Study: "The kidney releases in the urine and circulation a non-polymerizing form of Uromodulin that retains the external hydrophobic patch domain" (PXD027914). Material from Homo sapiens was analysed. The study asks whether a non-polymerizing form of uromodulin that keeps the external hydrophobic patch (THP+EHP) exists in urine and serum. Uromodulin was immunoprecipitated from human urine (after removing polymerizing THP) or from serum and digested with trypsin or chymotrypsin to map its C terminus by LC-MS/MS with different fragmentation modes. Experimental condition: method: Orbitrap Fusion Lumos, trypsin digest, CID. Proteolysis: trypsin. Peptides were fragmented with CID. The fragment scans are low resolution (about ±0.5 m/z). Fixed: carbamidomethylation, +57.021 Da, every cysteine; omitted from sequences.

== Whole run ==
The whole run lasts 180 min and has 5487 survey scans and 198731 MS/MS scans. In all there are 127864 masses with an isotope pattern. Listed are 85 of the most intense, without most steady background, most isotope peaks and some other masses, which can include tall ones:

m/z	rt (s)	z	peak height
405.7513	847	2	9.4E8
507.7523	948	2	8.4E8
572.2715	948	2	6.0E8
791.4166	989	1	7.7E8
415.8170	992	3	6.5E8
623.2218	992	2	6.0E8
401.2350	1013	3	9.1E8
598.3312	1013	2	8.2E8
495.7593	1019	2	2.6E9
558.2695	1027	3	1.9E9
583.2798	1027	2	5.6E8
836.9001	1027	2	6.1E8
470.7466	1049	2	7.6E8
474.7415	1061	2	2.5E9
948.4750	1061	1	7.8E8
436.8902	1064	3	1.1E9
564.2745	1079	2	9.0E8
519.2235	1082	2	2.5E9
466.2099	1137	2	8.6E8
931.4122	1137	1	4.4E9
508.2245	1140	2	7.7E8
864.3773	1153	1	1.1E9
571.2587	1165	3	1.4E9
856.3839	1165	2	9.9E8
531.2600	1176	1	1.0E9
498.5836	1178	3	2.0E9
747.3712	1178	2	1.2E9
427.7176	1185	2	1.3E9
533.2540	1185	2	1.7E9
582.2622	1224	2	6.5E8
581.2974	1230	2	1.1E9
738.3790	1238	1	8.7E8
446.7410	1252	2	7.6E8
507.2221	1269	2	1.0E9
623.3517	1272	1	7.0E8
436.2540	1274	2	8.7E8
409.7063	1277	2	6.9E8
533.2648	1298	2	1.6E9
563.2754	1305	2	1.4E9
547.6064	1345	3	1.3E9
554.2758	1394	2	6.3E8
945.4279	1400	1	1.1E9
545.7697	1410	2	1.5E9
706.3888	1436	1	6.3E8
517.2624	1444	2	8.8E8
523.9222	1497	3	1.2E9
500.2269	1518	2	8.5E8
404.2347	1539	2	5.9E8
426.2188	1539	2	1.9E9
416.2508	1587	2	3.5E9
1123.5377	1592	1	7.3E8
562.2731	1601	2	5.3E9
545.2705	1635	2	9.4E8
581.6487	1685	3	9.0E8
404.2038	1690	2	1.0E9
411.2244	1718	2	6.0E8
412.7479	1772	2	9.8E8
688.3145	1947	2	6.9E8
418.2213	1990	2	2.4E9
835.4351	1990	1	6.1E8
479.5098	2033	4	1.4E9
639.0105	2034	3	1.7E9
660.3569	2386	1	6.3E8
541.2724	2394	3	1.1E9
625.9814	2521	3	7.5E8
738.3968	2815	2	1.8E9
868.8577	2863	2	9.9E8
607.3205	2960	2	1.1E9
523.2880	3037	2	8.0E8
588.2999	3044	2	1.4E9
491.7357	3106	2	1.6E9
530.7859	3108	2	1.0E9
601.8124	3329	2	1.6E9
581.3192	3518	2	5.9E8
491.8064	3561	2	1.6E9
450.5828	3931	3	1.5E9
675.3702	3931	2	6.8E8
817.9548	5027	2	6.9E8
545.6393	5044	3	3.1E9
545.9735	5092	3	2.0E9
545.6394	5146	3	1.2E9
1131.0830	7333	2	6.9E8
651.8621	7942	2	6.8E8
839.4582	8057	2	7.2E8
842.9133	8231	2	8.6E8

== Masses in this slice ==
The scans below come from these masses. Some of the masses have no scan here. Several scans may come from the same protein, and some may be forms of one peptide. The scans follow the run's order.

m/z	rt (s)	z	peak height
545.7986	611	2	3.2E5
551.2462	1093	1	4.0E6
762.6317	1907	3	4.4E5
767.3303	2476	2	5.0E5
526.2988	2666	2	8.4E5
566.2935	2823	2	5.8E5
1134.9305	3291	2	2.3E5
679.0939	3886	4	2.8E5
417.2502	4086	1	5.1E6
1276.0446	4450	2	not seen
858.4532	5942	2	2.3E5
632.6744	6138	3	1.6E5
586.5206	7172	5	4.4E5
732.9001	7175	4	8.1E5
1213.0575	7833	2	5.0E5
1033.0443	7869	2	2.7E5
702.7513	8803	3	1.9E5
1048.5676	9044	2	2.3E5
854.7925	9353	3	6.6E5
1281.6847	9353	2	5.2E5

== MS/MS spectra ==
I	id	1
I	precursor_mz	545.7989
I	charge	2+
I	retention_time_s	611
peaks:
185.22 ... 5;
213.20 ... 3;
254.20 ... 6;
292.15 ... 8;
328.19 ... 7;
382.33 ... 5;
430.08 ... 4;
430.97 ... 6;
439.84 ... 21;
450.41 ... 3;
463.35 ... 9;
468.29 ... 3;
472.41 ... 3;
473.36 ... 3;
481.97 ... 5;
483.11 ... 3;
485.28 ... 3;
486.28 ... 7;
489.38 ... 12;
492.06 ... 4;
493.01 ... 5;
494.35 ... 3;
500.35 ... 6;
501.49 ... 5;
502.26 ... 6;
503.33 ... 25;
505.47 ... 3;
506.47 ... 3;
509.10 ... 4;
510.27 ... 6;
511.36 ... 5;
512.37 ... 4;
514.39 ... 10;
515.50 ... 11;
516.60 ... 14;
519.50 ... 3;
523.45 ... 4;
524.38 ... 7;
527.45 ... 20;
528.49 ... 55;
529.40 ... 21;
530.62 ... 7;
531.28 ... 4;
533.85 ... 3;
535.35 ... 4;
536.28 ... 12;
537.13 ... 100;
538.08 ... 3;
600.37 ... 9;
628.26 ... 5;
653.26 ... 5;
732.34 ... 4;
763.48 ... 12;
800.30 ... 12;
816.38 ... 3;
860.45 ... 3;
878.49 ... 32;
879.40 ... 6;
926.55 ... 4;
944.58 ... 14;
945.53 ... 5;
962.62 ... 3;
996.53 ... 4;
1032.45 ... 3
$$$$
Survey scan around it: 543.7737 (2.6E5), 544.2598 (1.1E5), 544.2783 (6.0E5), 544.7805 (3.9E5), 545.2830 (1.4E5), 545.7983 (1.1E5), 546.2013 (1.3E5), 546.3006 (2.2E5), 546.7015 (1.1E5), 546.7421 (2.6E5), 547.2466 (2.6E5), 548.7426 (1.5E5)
Top hit: LVDYHSTKK (99%)
From: Growth arrest-specific protein 6 (GAS6, Q14393)
Assigned peaks: 185.22 = a(2), 213.20 = b(2), 328.19 = b(3), 439.84 = y(7)^2+, 463.35 = y(4), 473.36 = b(4)-H2O, 489.38 = y(8)^2+, 537.13 = parent-H2O^2+, 600.37 = y(5), 628.26 = b(5), 763.48 = y(6), 816.38 = b(7), 860.45 = y(7)-H2O, 878.49 = y(7), 879.40 = y(7) iso1, 926.55 = b(8)-H2O, 944.58 = b(8), 945.53 = b(8) iso1

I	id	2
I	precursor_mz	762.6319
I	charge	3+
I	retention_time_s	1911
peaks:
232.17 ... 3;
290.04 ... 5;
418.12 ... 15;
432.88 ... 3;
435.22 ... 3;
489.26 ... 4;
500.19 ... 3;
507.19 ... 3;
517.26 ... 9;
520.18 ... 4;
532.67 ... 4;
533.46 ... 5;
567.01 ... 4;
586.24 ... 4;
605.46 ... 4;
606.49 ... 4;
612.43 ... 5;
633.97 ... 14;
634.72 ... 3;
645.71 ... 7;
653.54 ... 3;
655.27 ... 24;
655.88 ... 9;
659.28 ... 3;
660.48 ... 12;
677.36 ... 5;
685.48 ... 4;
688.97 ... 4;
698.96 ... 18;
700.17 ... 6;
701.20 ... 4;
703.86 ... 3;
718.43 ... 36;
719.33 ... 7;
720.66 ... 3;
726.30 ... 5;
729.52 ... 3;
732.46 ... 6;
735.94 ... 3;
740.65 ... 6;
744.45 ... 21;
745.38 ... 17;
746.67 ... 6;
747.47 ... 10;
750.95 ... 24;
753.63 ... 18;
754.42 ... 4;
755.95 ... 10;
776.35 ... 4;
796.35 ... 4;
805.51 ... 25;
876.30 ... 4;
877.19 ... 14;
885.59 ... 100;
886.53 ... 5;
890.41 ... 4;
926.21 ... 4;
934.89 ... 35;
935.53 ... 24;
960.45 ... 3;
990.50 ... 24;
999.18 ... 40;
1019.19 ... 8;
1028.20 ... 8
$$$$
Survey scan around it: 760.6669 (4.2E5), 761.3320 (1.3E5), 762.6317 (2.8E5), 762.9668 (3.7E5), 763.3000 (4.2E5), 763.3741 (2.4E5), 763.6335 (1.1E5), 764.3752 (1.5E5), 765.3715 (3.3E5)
Top hit: CEQVCVNSPGSYTCHCDGR (99%)
From: Growth arrest-specific protein 6 (GAS6, Q14393)
Assigned peaks: 232.17 = y(2), 290.04 = b(2), 418.12 = b(3), 500.19 = b(4)-NH3, 507.19 = y(4), 517.26 = b(4), 655.27 = y(11)^2+, 659.28 = b(5)-H2O, 677.36 = b(5), 698.96 = y(12)^2+, 755.95 = y(13)^2+, 776.35 = b(6), 805.51 = y(14)^2+, 885.59 = y(15)^2+, 934.89 = y(16)^2+, 960.45 = b(8)-NH3, 999.18 = y(17)^2+, 1028.20 = b(17)^2+

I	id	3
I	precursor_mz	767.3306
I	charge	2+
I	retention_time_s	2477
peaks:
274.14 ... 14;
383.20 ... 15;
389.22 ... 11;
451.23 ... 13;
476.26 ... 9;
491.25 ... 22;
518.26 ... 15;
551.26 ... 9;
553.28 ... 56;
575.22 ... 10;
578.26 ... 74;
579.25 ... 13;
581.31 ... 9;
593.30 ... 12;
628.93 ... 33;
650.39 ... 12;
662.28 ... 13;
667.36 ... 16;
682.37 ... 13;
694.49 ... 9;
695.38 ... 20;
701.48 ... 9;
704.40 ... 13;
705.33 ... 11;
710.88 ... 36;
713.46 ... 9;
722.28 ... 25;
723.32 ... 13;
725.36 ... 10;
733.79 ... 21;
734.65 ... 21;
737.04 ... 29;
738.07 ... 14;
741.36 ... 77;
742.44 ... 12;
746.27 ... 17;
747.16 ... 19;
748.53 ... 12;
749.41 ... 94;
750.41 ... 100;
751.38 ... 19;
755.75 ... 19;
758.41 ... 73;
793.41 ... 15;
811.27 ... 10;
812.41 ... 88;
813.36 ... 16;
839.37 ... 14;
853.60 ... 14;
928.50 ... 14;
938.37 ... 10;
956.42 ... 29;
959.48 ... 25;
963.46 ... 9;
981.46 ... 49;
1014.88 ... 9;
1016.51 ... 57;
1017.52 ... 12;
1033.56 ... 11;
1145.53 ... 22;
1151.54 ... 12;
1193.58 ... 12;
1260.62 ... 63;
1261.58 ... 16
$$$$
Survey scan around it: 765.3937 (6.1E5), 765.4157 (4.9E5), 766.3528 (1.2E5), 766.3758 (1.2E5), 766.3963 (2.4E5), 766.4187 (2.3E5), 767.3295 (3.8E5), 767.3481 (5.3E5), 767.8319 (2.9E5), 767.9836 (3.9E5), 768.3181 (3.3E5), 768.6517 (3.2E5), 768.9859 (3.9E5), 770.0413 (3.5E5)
Top hit: LCDEGFAYSSQEK (99%)
From: Growth arrest-specific protein 6 (GAS6, Q14393)
Assigned peaks: 274.14 = b(2), 389.22 = b(3), 491.25 = y(4), 518.26 = b(4), 575.22 = b(5), 578.26 = y(5), 579.25 = y(5) iso1, 710.88 = y(12)^2+, 722.28 = b(6), 741.36 = y(6), 742.44 = y(6) iso1, 758.41 = parent-H2O^2+, 793.41 = b(7), 812.41 = y(7), 813.36 = y(7) iso1, 938.37 = b(8)-H2O, 956.42 = b(8), 959.48 = y(8), 1016.51 = y(9), 1017.52 = y(9) iso1, 1145.53 = y(10), 1260.62 = y(11), 1261.58 = y(11) iso1

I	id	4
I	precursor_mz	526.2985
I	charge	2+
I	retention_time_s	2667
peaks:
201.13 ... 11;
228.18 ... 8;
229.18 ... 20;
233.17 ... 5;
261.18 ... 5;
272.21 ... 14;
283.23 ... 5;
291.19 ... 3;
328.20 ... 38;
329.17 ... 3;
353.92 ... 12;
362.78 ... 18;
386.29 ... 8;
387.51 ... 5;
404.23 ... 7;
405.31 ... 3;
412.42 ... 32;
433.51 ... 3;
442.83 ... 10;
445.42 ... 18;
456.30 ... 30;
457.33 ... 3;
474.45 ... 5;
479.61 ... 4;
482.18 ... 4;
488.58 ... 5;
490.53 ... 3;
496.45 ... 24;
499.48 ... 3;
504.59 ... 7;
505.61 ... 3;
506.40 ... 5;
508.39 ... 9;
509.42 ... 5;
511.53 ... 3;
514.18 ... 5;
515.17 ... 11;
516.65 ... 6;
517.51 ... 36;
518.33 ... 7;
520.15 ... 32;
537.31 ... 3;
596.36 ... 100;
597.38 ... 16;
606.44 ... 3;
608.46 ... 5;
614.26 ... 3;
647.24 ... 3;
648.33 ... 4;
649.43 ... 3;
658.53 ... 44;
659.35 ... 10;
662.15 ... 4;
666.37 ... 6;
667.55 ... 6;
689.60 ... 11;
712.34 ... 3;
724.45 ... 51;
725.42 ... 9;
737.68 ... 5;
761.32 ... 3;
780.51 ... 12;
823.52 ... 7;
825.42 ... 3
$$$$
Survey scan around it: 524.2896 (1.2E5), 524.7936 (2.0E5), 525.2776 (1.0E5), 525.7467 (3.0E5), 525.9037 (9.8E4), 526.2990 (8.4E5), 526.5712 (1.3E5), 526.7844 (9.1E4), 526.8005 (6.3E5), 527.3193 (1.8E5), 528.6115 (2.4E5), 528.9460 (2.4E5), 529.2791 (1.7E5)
Top hit: DLVQPINPR (99%)
From: Growth arrest-specific protein 6 (GAS6, Q14393)
Assigned peaks: 201.13 = a(2), 229.18 = b(2), 272.21 = y(2), 328.20 = b(3), 362.78 = y(6)^2+, 386.29 = y(3), 412.42 = y(7)^2+, 456.30 = b(4), 457.33 = b(4) iso1, 517.51 = parent-H2O^2+, 596.36 = y(5), 597.38 = y(5) iso1, 648.33 = b(6)-H2O, 666.37 = b(6), 724.45 = y(6), 725.42 = y(6) iso1, 780.51 = b(7), 823.52 = y(7)

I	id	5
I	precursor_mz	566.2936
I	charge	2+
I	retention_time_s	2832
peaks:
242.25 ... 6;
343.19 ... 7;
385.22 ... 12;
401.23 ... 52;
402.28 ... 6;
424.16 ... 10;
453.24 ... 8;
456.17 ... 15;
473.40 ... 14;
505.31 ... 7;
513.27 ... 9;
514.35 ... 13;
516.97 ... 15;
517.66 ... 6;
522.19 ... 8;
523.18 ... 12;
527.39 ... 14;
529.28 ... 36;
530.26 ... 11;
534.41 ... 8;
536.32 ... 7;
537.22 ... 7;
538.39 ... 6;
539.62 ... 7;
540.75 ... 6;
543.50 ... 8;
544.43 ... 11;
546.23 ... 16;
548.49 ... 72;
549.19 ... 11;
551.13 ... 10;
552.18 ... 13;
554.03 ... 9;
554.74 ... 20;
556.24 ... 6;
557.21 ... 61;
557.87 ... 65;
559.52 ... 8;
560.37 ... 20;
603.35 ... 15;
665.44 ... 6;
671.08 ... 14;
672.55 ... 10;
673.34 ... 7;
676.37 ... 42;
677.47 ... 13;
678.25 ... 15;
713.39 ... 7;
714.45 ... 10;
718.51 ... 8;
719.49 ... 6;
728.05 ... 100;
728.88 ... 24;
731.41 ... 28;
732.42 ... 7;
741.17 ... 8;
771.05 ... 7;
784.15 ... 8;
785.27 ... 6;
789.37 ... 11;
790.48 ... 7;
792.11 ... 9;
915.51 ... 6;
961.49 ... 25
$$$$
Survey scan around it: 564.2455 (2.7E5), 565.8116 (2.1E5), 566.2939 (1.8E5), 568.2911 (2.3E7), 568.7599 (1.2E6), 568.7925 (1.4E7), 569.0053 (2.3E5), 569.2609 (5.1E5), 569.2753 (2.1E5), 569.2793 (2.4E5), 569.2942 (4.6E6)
Top hit: VAGDLFQPER (99%)
From: Growth arrest-specific protein 6 (GAS6, Q14393)
Assigned peaks: 343.19 = b(4), 401.23 = y(3), 402.28 = y(3) iso1, 456.17 = b(5), 516.97 = y(9)^2+, 529.28 = y(4), 530.26 = y(4) iso1, 557.21 = parent-H2O^2+, 603.35 = b(6), 676.37 = y(5), 677.47 = y(5) iso1, 713.39 = b(7)-H2O, 714.45 = b(7)-NH3, 731.41 = b(7), 732.42 = b(7) iso1, 789.37 = y(6), 790.48 = y(6) iso1, 961.49 = y(8)

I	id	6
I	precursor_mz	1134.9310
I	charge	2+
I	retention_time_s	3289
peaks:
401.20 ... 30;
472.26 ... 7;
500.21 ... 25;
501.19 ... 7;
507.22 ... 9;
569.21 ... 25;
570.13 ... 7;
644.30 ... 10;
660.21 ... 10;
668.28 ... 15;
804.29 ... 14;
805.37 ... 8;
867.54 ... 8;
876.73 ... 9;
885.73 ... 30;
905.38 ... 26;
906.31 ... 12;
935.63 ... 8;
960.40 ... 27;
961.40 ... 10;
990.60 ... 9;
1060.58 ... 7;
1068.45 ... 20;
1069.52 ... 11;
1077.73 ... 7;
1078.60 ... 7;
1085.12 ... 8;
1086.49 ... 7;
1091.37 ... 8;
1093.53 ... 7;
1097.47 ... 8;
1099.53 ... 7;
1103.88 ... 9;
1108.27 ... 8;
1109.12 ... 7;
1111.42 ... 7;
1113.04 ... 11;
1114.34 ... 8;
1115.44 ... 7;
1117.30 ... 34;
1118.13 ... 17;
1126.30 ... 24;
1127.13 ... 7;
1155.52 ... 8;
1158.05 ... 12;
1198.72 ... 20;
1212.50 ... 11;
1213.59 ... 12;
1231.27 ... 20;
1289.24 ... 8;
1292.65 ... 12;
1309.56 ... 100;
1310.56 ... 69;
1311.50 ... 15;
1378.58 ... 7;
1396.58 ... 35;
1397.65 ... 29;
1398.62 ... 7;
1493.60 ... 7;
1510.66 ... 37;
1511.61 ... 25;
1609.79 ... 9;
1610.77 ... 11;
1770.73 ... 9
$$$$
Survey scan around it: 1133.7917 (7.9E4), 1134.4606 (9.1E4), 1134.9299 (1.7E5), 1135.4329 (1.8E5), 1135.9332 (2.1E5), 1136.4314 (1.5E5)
Compared with scan 2, this peptide measures about 17.03 Da lighter. The peaks in common include that scan's y(4) and y(15)^2+. Shifted by that mass, divided by the ion's charge: that scan's b(3) to 401.20, b(4) to 500.21, b(5) to 660.21, y(17)^2+ to 990.60.
Top hit: CEQ(-17.03)VCVNSPGSYTCHCDGR (75%)
From: Growth arrest-specific protein 6 (GAS6, Q14393), if the peptide is right
Assigned peaks: 401.20 = b(3), 472.26 = a(4), 500.21 = b(4), 501.19 = b(4) iso1, 507.22 = y(4), 569.21 = y(9)-H2O^2+, 644.30 = y(5), 660.21 = b(5), 804.29 = y(6), 885.73 = y(15)^2+, 905.38 = y(7), 906.31 = y(7) iso1, 960.40 = b(8), 961.40 = b(8) iso1, 990.60 = y(17)^2+, 1068.45 = y(8), 1069.52 = y(8) iso1, 1086.49 = a(10), 1097.47 = b(10)-NH3, 1114.34 = b(10), 1115.44 = b(10) iso1, 1126.30 = parent-H2O^2+, 1155.52 = y(9), 1212.50 = y(10), 1309.56 = y(11), 1310.56 = y(11) iso1, 1378.58 = y(12)-H2O, 1396.58 = y(12), 1397.65 = y(12) iso1, 1493.60 = y(13)-NH3, 1510.66 = y(13), 1511.61 = y(13) iso1, 1609.79 = y(14), 1610.77 = y(14) iso1

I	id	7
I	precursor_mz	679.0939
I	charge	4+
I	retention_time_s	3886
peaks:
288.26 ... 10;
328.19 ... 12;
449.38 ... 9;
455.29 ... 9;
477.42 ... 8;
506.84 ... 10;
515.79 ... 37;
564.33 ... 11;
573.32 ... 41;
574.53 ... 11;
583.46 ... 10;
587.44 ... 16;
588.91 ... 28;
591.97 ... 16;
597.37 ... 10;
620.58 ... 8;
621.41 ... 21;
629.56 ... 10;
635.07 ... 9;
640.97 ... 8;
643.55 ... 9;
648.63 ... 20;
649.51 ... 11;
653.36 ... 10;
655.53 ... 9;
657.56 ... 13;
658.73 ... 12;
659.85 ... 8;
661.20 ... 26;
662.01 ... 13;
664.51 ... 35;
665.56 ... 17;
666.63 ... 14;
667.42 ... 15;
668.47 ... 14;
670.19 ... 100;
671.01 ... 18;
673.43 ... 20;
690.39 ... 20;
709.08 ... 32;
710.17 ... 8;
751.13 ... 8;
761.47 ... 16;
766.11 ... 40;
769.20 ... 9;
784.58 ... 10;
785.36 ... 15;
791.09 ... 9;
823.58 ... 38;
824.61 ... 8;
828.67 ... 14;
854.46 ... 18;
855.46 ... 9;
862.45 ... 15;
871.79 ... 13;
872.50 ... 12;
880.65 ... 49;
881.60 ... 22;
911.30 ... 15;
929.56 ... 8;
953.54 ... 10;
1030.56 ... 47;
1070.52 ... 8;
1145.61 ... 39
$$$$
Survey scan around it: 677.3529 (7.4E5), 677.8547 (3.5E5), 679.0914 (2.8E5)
Top hit: KVNIQVGDVNDNAPTFHNQPYSVR isolated at M+1 (99%)
From: Cadherin-23 (CDH23, Q9H251)
Assigned peaks: 455.29 = b(4), 477.42 = b(9)^2+, 583.46 = b(5), 587.44 = y(15)^3+, 591.97 = b(11)^2+, 620.58 = y(16)^3+, 621.41 = y(5), 664.51 = b(6)-H2O, 665.56 = b(6)-H2O iso1, 673.43 = y(11)^2+, 709.08 = y(12)^2+, 766.11 = y(13)^2+, 823.58 = y(14)^2+, 854.46 = b(8), 855.46 = b(8) iso1, 880.65 = y(15)^2+, 953.54 = b(9)

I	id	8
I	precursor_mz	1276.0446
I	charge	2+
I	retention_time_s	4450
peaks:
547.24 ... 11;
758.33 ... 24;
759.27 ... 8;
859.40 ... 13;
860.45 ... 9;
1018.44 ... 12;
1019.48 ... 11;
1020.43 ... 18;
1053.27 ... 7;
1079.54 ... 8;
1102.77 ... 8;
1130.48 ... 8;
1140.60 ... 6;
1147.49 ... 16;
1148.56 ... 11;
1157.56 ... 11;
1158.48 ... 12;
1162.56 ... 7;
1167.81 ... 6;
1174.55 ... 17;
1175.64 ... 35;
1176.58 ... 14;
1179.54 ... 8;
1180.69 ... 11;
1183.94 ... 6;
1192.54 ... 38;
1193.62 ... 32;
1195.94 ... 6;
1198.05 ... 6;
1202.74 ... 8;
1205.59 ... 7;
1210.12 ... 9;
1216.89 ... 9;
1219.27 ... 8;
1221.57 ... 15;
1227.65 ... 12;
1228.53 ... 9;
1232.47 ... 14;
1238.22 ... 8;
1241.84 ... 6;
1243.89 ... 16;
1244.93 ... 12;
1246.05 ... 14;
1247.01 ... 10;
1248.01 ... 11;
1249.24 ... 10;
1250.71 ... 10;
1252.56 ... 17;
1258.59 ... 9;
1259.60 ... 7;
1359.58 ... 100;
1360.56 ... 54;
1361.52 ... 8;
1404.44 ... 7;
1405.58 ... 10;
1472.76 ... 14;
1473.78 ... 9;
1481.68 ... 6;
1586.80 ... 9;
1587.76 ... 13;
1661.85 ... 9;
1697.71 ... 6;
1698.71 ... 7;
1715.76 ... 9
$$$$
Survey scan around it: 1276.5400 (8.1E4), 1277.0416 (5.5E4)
Top hit: NSGFATCVQNLPDQCTPNPCDR (90%)
From: Growth arrest-specific protein 6 (GAS6, Q14393)
Assigned peaks: 547.24 = y(4), 758.33 = y(6), 759.27 = y(6) iso1, 859.40 = y(7), 1079.54 = b(10), 1130.48 = y(9)-NH3, 1147.49 = y(9), 1148.56 = y(9) iso1, 1174.55 = b(11)-H2O, 1175.64 = y(20)^2+, 1192.54 = b(11), 1193.62 = b(11) iso1, 1219.27 = y(21)^2+, 1359.58 = y(11), 1360.56 = y(11) iso1, 1472.76 = y(12), 1473.78 = y(12) iso1, 1586.80 = y(13), 1697.71 = y(14)-NH3, 1698.71 = y(14)-NH3 iso1

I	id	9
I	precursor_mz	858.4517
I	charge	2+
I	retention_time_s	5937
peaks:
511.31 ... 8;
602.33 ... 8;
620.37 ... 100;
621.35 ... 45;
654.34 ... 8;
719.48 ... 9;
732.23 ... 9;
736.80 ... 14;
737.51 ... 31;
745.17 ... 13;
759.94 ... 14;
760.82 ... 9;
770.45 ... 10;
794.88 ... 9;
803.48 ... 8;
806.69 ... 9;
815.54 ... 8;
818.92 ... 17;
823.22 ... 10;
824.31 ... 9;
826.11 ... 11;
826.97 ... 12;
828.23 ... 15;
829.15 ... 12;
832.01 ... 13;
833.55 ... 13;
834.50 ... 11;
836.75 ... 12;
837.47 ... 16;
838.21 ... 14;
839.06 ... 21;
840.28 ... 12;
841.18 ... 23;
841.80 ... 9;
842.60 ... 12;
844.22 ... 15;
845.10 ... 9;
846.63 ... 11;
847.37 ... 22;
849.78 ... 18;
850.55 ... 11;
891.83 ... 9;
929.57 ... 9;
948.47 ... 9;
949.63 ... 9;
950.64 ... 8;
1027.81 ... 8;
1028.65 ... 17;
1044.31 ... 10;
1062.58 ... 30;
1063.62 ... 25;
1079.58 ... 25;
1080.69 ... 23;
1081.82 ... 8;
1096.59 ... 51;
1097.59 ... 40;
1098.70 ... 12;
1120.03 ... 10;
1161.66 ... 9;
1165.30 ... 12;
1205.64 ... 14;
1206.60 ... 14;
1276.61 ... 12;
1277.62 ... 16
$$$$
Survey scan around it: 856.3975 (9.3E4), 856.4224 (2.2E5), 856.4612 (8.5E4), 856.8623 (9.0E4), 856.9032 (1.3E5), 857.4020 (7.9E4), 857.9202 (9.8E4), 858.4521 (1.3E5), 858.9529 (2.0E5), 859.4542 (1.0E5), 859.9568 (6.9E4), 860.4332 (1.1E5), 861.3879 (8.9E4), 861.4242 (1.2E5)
Top hit: INVLDVNDNVPTFQK (99%)
From: Cadherin-23 (CDH23, Q9H251)
Assigned peaks: 602.33 = y(5)-H2O, 620.37 = y(5), 621.35 = y(5) iso1, 654.34 = b(6), 719.48 = y(6), 745.17 = y(13)^2+, 833.55 = y(7), 849.78 = parent-H2O^2+, 948.47 = y(8), 1062.58 = y(9), 1063.62 = y(9) iso1, 1079.58 = b(10)-NH3, 1096.59 = b(10), 1097.59 = b(10) iso1, 1161.66 = y(10), 1276.61 = y(11), 1277.62 = b(12)-NH3

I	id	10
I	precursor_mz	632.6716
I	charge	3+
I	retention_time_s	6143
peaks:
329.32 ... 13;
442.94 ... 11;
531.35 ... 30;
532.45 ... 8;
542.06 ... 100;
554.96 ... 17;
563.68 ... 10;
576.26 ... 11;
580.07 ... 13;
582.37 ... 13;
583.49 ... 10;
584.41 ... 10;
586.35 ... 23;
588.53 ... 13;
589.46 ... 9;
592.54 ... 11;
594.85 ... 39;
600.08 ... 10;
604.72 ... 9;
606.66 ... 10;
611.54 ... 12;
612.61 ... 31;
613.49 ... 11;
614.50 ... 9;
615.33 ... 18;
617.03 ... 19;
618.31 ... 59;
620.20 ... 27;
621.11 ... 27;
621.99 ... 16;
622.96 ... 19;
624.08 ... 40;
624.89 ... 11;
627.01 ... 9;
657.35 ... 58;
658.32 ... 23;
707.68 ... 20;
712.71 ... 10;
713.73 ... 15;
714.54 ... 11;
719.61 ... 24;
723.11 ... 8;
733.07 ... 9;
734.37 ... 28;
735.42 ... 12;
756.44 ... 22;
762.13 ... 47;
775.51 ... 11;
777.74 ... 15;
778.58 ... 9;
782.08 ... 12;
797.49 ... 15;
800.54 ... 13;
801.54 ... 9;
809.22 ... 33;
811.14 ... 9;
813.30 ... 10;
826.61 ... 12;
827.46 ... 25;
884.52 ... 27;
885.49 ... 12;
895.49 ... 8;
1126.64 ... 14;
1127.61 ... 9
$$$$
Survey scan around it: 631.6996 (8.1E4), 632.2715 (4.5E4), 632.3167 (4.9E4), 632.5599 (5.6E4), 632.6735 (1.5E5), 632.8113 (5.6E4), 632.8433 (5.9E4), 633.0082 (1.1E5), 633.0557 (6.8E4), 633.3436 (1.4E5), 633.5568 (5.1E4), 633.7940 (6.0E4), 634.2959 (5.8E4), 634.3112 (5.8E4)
Top hit: GLYHLN(+0.98)LTVGGIPFHEK (85%)
From: Growth arrest-specific protein 6 (GAS6, Q14393)
Assigned peaks: 442.94 = y(8)^2+, 627.01 = parent-H2O^3+, 657.35 = y(5), 658.32 = y(5) iso1, 713.73 = y(13)^2+, 782.08 = y(14)^2+, 811.14 = b(15)^2+, 827.46 = y(7), 884.52 = y(8), 885.49 = y(8) iso1, 1126.64 = b(11), 1127.61 = b(11) iso1

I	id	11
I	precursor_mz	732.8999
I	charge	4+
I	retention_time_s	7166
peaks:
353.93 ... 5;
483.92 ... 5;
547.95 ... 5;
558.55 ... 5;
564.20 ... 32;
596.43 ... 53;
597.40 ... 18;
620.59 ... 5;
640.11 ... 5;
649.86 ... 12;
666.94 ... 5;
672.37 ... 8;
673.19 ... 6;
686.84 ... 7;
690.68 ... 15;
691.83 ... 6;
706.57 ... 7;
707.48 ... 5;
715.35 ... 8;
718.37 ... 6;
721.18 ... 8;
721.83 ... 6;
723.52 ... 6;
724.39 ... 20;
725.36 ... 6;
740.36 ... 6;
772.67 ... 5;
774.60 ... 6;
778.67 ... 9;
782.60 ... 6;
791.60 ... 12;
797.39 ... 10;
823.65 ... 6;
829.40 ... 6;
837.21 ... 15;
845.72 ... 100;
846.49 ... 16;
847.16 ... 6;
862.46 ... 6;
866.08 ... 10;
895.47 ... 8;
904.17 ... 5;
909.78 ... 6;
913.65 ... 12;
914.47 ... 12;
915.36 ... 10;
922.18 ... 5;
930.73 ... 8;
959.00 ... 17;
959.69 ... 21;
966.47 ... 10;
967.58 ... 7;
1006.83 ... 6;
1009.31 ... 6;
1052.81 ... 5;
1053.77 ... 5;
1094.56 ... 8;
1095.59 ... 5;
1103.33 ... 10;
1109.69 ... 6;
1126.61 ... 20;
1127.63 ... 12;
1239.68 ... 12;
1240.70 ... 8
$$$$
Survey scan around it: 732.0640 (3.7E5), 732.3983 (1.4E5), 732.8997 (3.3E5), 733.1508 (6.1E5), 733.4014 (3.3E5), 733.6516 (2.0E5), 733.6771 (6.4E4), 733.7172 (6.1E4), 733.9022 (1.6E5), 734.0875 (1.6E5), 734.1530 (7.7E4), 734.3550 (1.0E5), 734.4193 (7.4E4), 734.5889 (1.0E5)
Top hit: GLYHLN(+0.98)LTVGGIPFHEKDLVQPINPR (85%)
From: Growth arrest-specific protein 6 (GAS6, Q14393)
Assigned peaks: 564.20 = y(14)^3+ or b(11)^2+, 596.43 = y(5), 597.40 = y(5) iso1, 723.52 = y(12)^2+, 724.39 = y(6), 725.36 = y(6) iso1, 778.67 = b(21)^3+, 797.39 = y(13)^2+, 845.72 = y(14)^2+, 866.08 = y(23)^3+, 895.47 = b(8)-H2O, 959.00 = y(17)^2+, 1094.56 = b(20)-NH3^2+ or b(20)-H2O^2+, 1103.33 = b(20)^2+, 1126.61 = b(11), 1127.63 = b(11) iso1, 1239.68 = b(12), 1240.70 = b(12) iso1

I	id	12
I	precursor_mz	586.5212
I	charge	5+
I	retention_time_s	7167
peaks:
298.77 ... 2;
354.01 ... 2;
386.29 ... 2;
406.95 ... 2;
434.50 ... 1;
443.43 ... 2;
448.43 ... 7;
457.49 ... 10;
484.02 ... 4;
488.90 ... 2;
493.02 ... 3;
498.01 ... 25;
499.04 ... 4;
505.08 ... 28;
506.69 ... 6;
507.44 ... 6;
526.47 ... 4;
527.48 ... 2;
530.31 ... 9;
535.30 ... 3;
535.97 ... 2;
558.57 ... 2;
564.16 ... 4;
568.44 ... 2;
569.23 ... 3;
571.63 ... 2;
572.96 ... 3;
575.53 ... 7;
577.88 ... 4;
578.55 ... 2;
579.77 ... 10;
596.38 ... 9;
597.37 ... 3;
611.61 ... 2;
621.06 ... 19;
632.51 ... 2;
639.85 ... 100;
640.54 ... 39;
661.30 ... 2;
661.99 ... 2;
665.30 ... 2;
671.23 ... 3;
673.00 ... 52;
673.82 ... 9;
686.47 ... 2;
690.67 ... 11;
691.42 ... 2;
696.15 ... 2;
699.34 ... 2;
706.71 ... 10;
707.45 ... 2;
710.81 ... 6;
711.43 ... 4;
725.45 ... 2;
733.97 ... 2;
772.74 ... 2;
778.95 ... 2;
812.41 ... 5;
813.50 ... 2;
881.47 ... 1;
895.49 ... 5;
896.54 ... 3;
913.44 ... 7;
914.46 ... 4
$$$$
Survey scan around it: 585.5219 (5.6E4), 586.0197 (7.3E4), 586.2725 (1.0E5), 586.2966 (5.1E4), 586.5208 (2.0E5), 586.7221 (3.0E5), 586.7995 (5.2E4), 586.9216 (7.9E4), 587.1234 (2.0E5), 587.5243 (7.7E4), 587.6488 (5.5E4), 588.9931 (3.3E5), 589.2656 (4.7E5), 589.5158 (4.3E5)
Top hit: GLYHLN(+0.98)LTVGGIPFHEKDLVQPINPR (80%)
From: Growth arrest-specific protein 6 (GAS6, Q14393), if the peptide is right
Assigned peaks: 457.49 = b(8)^2+, 498.01 = b(9)-H2O^2+, 596.38 = y(5), 597.37 = y(5) iso1, 639.85 = y(17)^3+, 673.00 = y(18)^3+, 706.71 = y(19)^3+, 812.41 = b(7), 813.50 = b(7) iso1, 895.49 = b(8)-H2O, 913.44 = b(8), 914.46 = b(8) iso1

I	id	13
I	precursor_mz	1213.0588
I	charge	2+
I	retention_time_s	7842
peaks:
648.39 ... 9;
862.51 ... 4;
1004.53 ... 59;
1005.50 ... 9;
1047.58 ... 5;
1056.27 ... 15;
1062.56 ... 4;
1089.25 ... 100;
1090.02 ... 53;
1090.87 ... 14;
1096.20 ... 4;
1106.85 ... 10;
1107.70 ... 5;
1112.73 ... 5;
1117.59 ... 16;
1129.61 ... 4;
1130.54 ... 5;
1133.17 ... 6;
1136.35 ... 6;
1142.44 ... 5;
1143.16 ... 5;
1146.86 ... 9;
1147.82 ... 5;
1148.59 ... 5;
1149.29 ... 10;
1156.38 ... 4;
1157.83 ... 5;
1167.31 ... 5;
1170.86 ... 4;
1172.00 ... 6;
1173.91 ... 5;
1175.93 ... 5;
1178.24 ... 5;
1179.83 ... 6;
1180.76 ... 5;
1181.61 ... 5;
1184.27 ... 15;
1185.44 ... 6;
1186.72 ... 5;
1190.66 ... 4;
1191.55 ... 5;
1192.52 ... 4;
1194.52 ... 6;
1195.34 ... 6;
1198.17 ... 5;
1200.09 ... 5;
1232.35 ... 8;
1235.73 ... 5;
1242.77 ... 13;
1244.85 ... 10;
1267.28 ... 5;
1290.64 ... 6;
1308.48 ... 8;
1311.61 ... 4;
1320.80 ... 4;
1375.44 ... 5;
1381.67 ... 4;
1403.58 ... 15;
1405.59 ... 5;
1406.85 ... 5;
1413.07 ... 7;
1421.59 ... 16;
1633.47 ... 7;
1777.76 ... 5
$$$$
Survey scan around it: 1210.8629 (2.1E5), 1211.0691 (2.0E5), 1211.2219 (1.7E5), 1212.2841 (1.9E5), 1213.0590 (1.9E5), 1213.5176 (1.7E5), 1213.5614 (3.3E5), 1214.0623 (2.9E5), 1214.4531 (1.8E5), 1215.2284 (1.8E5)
Top hit: LSQDMDTCEDILPCVPFSVAK (90%)
From: Growth arrest-specific protein 6 (GAS6, Q14393)
Assigned peaks: 648.39 = y(6), 1004.53 = y(9), 1005.50 = y(9) iso1, 1117.59 = y(10), 1308.48 = b(11), 1403.58 = b(12)-H2O, 1421.59 = b(12), 1777.76 = b(15)

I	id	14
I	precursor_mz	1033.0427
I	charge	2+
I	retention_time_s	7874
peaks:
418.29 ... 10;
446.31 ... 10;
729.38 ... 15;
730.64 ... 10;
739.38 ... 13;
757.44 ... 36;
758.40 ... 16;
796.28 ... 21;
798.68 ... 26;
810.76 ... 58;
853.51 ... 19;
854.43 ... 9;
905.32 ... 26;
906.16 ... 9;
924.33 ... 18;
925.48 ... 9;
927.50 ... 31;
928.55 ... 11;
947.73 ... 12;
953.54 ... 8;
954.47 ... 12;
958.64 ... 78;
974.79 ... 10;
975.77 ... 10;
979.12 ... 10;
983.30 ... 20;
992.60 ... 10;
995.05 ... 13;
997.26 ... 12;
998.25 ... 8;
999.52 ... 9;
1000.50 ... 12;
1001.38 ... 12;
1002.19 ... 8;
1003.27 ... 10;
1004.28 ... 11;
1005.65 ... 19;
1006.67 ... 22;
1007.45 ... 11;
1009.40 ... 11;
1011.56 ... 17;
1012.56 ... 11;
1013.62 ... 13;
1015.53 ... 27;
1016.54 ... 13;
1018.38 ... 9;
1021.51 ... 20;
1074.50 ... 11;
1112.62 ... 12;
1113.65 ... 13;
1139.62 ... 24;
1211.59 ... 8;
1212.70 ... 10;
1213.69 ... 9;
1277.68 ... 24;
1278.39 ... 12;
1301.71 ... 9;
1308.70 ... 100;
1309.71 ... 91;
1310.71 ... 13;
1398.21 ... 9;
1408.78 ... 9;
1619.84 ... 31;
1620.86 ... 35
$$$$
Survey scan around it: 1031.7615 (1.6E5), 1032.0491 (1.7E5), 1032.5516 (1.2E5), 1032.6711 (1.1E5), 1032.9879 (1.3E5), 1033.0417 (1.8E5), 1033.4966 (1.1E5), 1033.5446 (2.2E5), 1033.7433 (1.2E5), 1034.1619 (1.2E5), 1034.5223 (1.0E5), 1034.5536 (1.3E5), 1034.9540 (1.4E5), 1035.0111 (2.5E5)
Top hit: FAGGLPDVPVTSAPVTAFYR (90%)
From: Growth arrest-specific protein 6 (GAS6, Q14393)
Assigned peaks: 418.29 = a(5), 446.31 = b(5), 729.38 = a(8), 739.38 = b(8)-H2O or y(6)-NH3, 757.44 = b(8), 758.40 = b(8) iso1, 810.76 = y(15)^2+, 853.51 = y(7), 854.43 = b(9), 953.54 = b(10), 1011.56 = y(9), 1012.56 = y(9) iso1, 1112.62 = y(10), 1113.65 = a(12), 1211.59 = y(11), 1212.70 = b(13), 1213.69 = b(13) iso1, 1308.70 = y(12), 1408.78 = b(15), 1619.84 = y(15), 1620.86 = y(15) iso1

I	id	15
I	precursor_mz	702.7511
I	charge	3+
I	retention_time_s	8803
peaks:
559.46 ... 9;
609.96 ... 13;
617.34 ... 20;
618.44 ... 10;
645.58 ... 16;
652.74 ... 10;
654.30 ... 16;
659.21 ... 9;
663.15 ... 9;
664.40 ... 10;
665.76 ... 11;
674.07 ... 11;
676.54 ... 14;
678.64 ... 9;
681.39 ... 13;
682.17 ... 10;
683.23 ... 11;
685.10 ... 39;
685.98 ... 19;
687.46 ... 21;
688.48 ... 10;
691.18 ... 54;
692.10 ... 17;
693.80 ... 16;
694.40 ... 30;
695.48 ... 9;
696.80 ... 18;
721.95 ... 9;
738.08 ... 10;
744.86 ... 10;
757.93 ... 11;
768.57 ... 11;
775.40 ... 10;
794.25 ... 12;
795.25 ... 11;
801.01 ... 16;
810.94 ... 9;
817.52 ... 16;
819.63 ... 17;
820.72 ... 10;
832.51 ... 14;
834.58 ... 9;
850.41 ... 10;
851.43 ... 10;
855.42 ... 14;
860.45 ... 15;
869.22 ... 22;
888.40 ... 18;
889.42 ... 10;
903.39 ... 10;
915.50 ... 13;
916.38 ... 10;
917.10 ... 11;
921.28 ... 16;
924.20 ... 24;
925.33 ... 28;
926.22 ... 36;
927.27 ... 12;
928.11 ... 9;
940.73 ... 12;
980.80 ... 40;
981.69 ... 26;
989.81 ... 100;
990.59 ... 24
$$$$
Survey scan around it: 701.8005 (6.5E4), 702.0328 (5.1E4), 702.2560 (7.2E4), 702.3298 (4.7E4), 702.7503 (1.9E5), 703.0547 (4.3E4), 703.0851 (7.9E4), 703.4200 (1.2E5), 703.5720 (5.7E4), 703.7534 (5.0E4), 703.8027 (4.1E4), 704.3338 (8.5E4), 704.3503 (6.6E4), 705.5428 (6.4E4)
Top hit: KQLVVLAVEHTALALMEIK (99%)
From: Growth arrest-specific protein 6 (GAS6, Q14393)
Assigned peaks: 559.46 = b(10)^2+, 609.96 = b(11)^2+, 645.58 = b(12)^2+, 794.25 = b(15)^2+, 817.52 = y(7), 819.63 = y(15)^2+, 869.22 = y(16)^2+, 924.20 = b(17)^2+, 980.80 = b(18)^2+ or b(9), 989.81 = y(18)^2+ or y(9)

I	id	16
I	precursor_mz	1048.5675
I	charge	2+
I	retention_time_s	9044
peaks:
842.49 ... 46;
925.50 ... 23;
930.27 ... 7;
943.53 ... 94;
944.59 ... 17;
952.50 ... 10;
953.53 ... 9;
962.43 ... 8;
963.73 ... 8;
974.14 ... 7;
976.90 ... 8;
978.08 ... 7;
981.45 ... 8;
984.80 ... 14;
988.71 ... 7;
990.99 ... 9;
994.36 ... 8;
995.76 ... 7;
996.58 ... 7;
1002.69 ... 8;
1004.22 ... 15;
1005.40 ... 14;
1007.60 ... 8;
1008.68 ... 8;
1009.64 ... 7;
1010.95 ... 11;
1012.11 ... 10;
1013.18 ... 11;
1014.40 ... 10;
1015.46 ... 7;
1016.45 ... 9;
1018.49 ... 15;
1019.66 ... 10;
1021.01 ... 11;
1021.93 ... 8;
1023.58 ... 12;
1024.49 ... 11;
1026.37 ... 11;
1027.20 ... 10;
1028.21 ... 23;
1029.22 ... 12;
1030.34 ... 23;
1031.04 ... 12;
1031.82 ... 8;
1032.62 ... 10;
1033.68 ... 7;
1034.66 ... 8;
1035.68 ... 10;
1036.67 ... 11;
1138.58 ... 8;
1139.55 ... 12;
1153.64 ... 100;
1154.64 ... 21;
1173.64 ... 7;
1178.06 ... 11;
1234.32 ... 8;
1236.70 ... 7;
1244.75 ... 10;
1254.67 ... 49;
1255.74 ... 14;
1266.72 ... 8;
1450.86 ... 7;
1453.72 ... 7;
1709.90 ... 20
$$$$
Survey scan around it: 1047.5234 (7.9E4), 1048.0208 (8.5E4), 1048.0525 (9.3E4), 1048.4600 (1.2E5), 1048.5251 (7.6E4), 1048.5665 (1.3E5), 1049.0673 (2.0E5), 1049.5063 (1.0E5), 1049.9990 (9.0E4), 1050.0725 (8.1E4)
Top hit: SPVLTFAGGLPDVPVTSAPVTA (60%)
From: Growth arrest-specific protein 6 (GAS6, Q14393), if the peptide is right
Assigned peaks: 842.49 = y(9), 925.50 = b(10)-H2O, 943.53 = b(10), 944.59 = b(10) iso1, 1153.64 = y(12), 1154.64 = y(12) iso1, 1236.70 = b(13)-H2O, 1254.67 = b(13), 1255.74 = b(13) iso1, 1266.72 = y(13), 1450.86 = b(15), 1709.90 = b(18)

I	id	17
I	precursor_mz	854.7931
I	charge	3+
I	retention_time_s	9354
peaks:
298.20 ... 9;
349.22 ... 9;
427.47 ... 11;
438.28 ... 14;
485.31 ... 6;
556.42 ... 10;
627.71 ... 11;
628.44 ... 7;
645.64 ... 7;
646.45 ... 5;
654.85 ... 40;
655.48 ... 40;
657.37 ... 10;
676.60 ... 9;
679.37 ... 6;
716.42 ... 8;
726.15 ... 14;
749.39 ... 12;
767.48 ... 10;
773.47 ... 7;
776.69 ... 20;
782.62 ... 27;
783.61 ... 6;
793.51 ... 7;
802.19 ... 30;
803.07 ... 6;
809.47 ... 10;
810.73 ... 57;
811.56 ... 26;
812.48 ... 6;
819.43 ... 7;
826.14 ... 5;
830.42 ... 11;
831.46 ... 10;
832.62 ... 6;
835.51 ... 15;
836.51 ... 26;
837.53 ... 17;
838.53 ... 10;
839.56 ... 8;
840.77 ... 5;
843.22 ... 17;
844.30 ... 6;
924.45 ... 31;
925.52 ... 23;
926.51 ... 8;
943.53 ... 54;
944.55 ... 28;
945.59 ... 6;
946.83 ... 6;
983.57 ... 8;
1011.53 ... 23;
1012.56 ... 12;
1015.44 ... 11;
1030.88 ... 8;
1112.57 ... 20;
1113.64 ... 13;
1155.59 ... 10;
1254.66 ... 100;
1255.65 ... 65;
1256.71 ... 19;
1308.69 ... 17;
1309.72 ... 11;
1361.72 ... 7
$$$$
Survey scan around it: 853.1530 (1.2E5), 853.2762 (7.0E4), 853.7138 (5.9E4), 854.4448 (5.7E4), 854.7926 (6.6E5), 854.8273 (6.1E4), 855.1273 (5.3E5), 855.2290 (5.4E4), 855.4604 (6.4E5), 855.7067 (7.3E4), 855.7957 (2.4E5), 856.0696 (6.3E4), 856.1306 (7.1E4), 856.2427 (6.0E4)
Against scan 14, the neutral mass is about 497.29 Da heavier. Recurring here: that scan's y(9), y(10), y(12) and y(15)^2+. Shifted by that mass: scan 14's b(5) to 943.53 (b(10) here), b(8) to 1254.66 (b(13) here).
Top hit: SPVLTFAGGLPDVPVTSAPVTAFYR (99%)
From: Growth arrest-specific protein 6 (GAS6, Q14393)
Assigned peaks: 427.47 = y(7)^2+, 485.31 = y(3), 556.42 = y(4), 627.71 = b(13)^2+, 654.85 = y(12)^2+, 657.37 = y(5), 676.60 = b(14)^2+, 716.42 = b(7), 726.15 = b(15)^2+, 767.48 = b(16)-H2O^2+, 773.47 = b(8), 776.69 = b(16)^2+, 810.73 = y(15)^2+, 830.42 = b(9), 835.51 = y(7)-H2O, 836.51 = y(7)-NH3, 837.53 = y(7)-NH3 iso1, 924.45 = y(8), 943.53 = b(10), 944.55 = b(10) iso1, 1011.53 = y(9), 1012.56 = y(9) iso1, 1112.57 = y(10), 1113.64 = y(10) iso1, 1155.59 = b(12), 1254.66 = b(13), 1255.65 = b(13) iso1, 1308.69 = y(12), 1309.72 = y(12) iso1

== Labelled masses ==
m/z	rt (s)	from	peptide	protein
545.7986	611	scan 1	LVDYHSTKK	GAS6
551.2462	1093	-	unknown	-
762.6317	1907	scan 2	CEQVCVNSPGSYTCHCDGR	GAS6
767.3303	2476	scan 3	LCDEGFAYSSQEK	GAS6
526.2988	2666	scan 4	DLVQPINPR	GAS6
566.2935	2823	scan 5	VAGDLFQPER	GAS6
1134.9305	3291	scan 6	CEQ(-17.03)VCVNSPGSYTCHCDGR (uncertain)	GAS6, if the peptide is right
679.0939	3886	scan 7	KVNIQVGDVNDNAPTFHNQPYSVR isolated at M+1	CDH23
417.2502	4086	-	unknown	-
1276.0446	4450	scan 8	NSGFATCVQNLPDQCTPNPCDR	GAS6
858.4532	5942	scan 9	INVLDVNDNVPTFQK	CDH23
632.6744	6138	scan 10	GLYHLN(+0.98)LTVGGIPFHEK	GAS6
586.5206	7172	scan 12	GLYHLN(+0.98)LTVGGIPFHEKDLVQPINPR (uncertain)	GAS6, if the peptide is right
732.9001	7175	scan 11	GLYHLN(+0.98)LTVGGIPFHEKDLVQPINPR	GAS6
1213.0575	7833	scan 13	LSQDMDTCEDILPCVPFSVAK	GAS6
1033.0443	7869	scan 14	FAGGLPDVPVTSAPVTAFYR	GAS6
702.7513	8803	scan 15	KQLVVLAVEHTALALMEIK	GAS6
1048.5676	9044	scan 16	SPVLTFAGGLPDVPVTSAPVTA (uncertain)	GAS6, if the peptide is right
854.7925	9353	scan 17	SPVLTFAGGLPDVPVTSAPVTAFYR	GAS6
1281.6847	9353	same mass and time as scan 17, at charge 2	SPVLTFAGGLPDVPVTSAPVTAFYR	GAS6

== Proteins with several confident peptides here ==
- Scans 1, 2, 3, 4, 5, 8, 10, 11, 13, 14, 15 and 17: 12 peptides of Growth arrest-specific protein 6 (GAS6, Q14393). These scans cover residues 106-127, 222-234, 247-265, 270-290, 405-440, 539-547, 550-568 and 617-641 of its 678 residues. Scans 6, 12 and 16 may belong here too.
- Scans 7 and 9: 2 peptides of Cadherin-23 (CDH23, Q9H251). These scans cover residues 117-140 and 549-563 of its 3354 residues.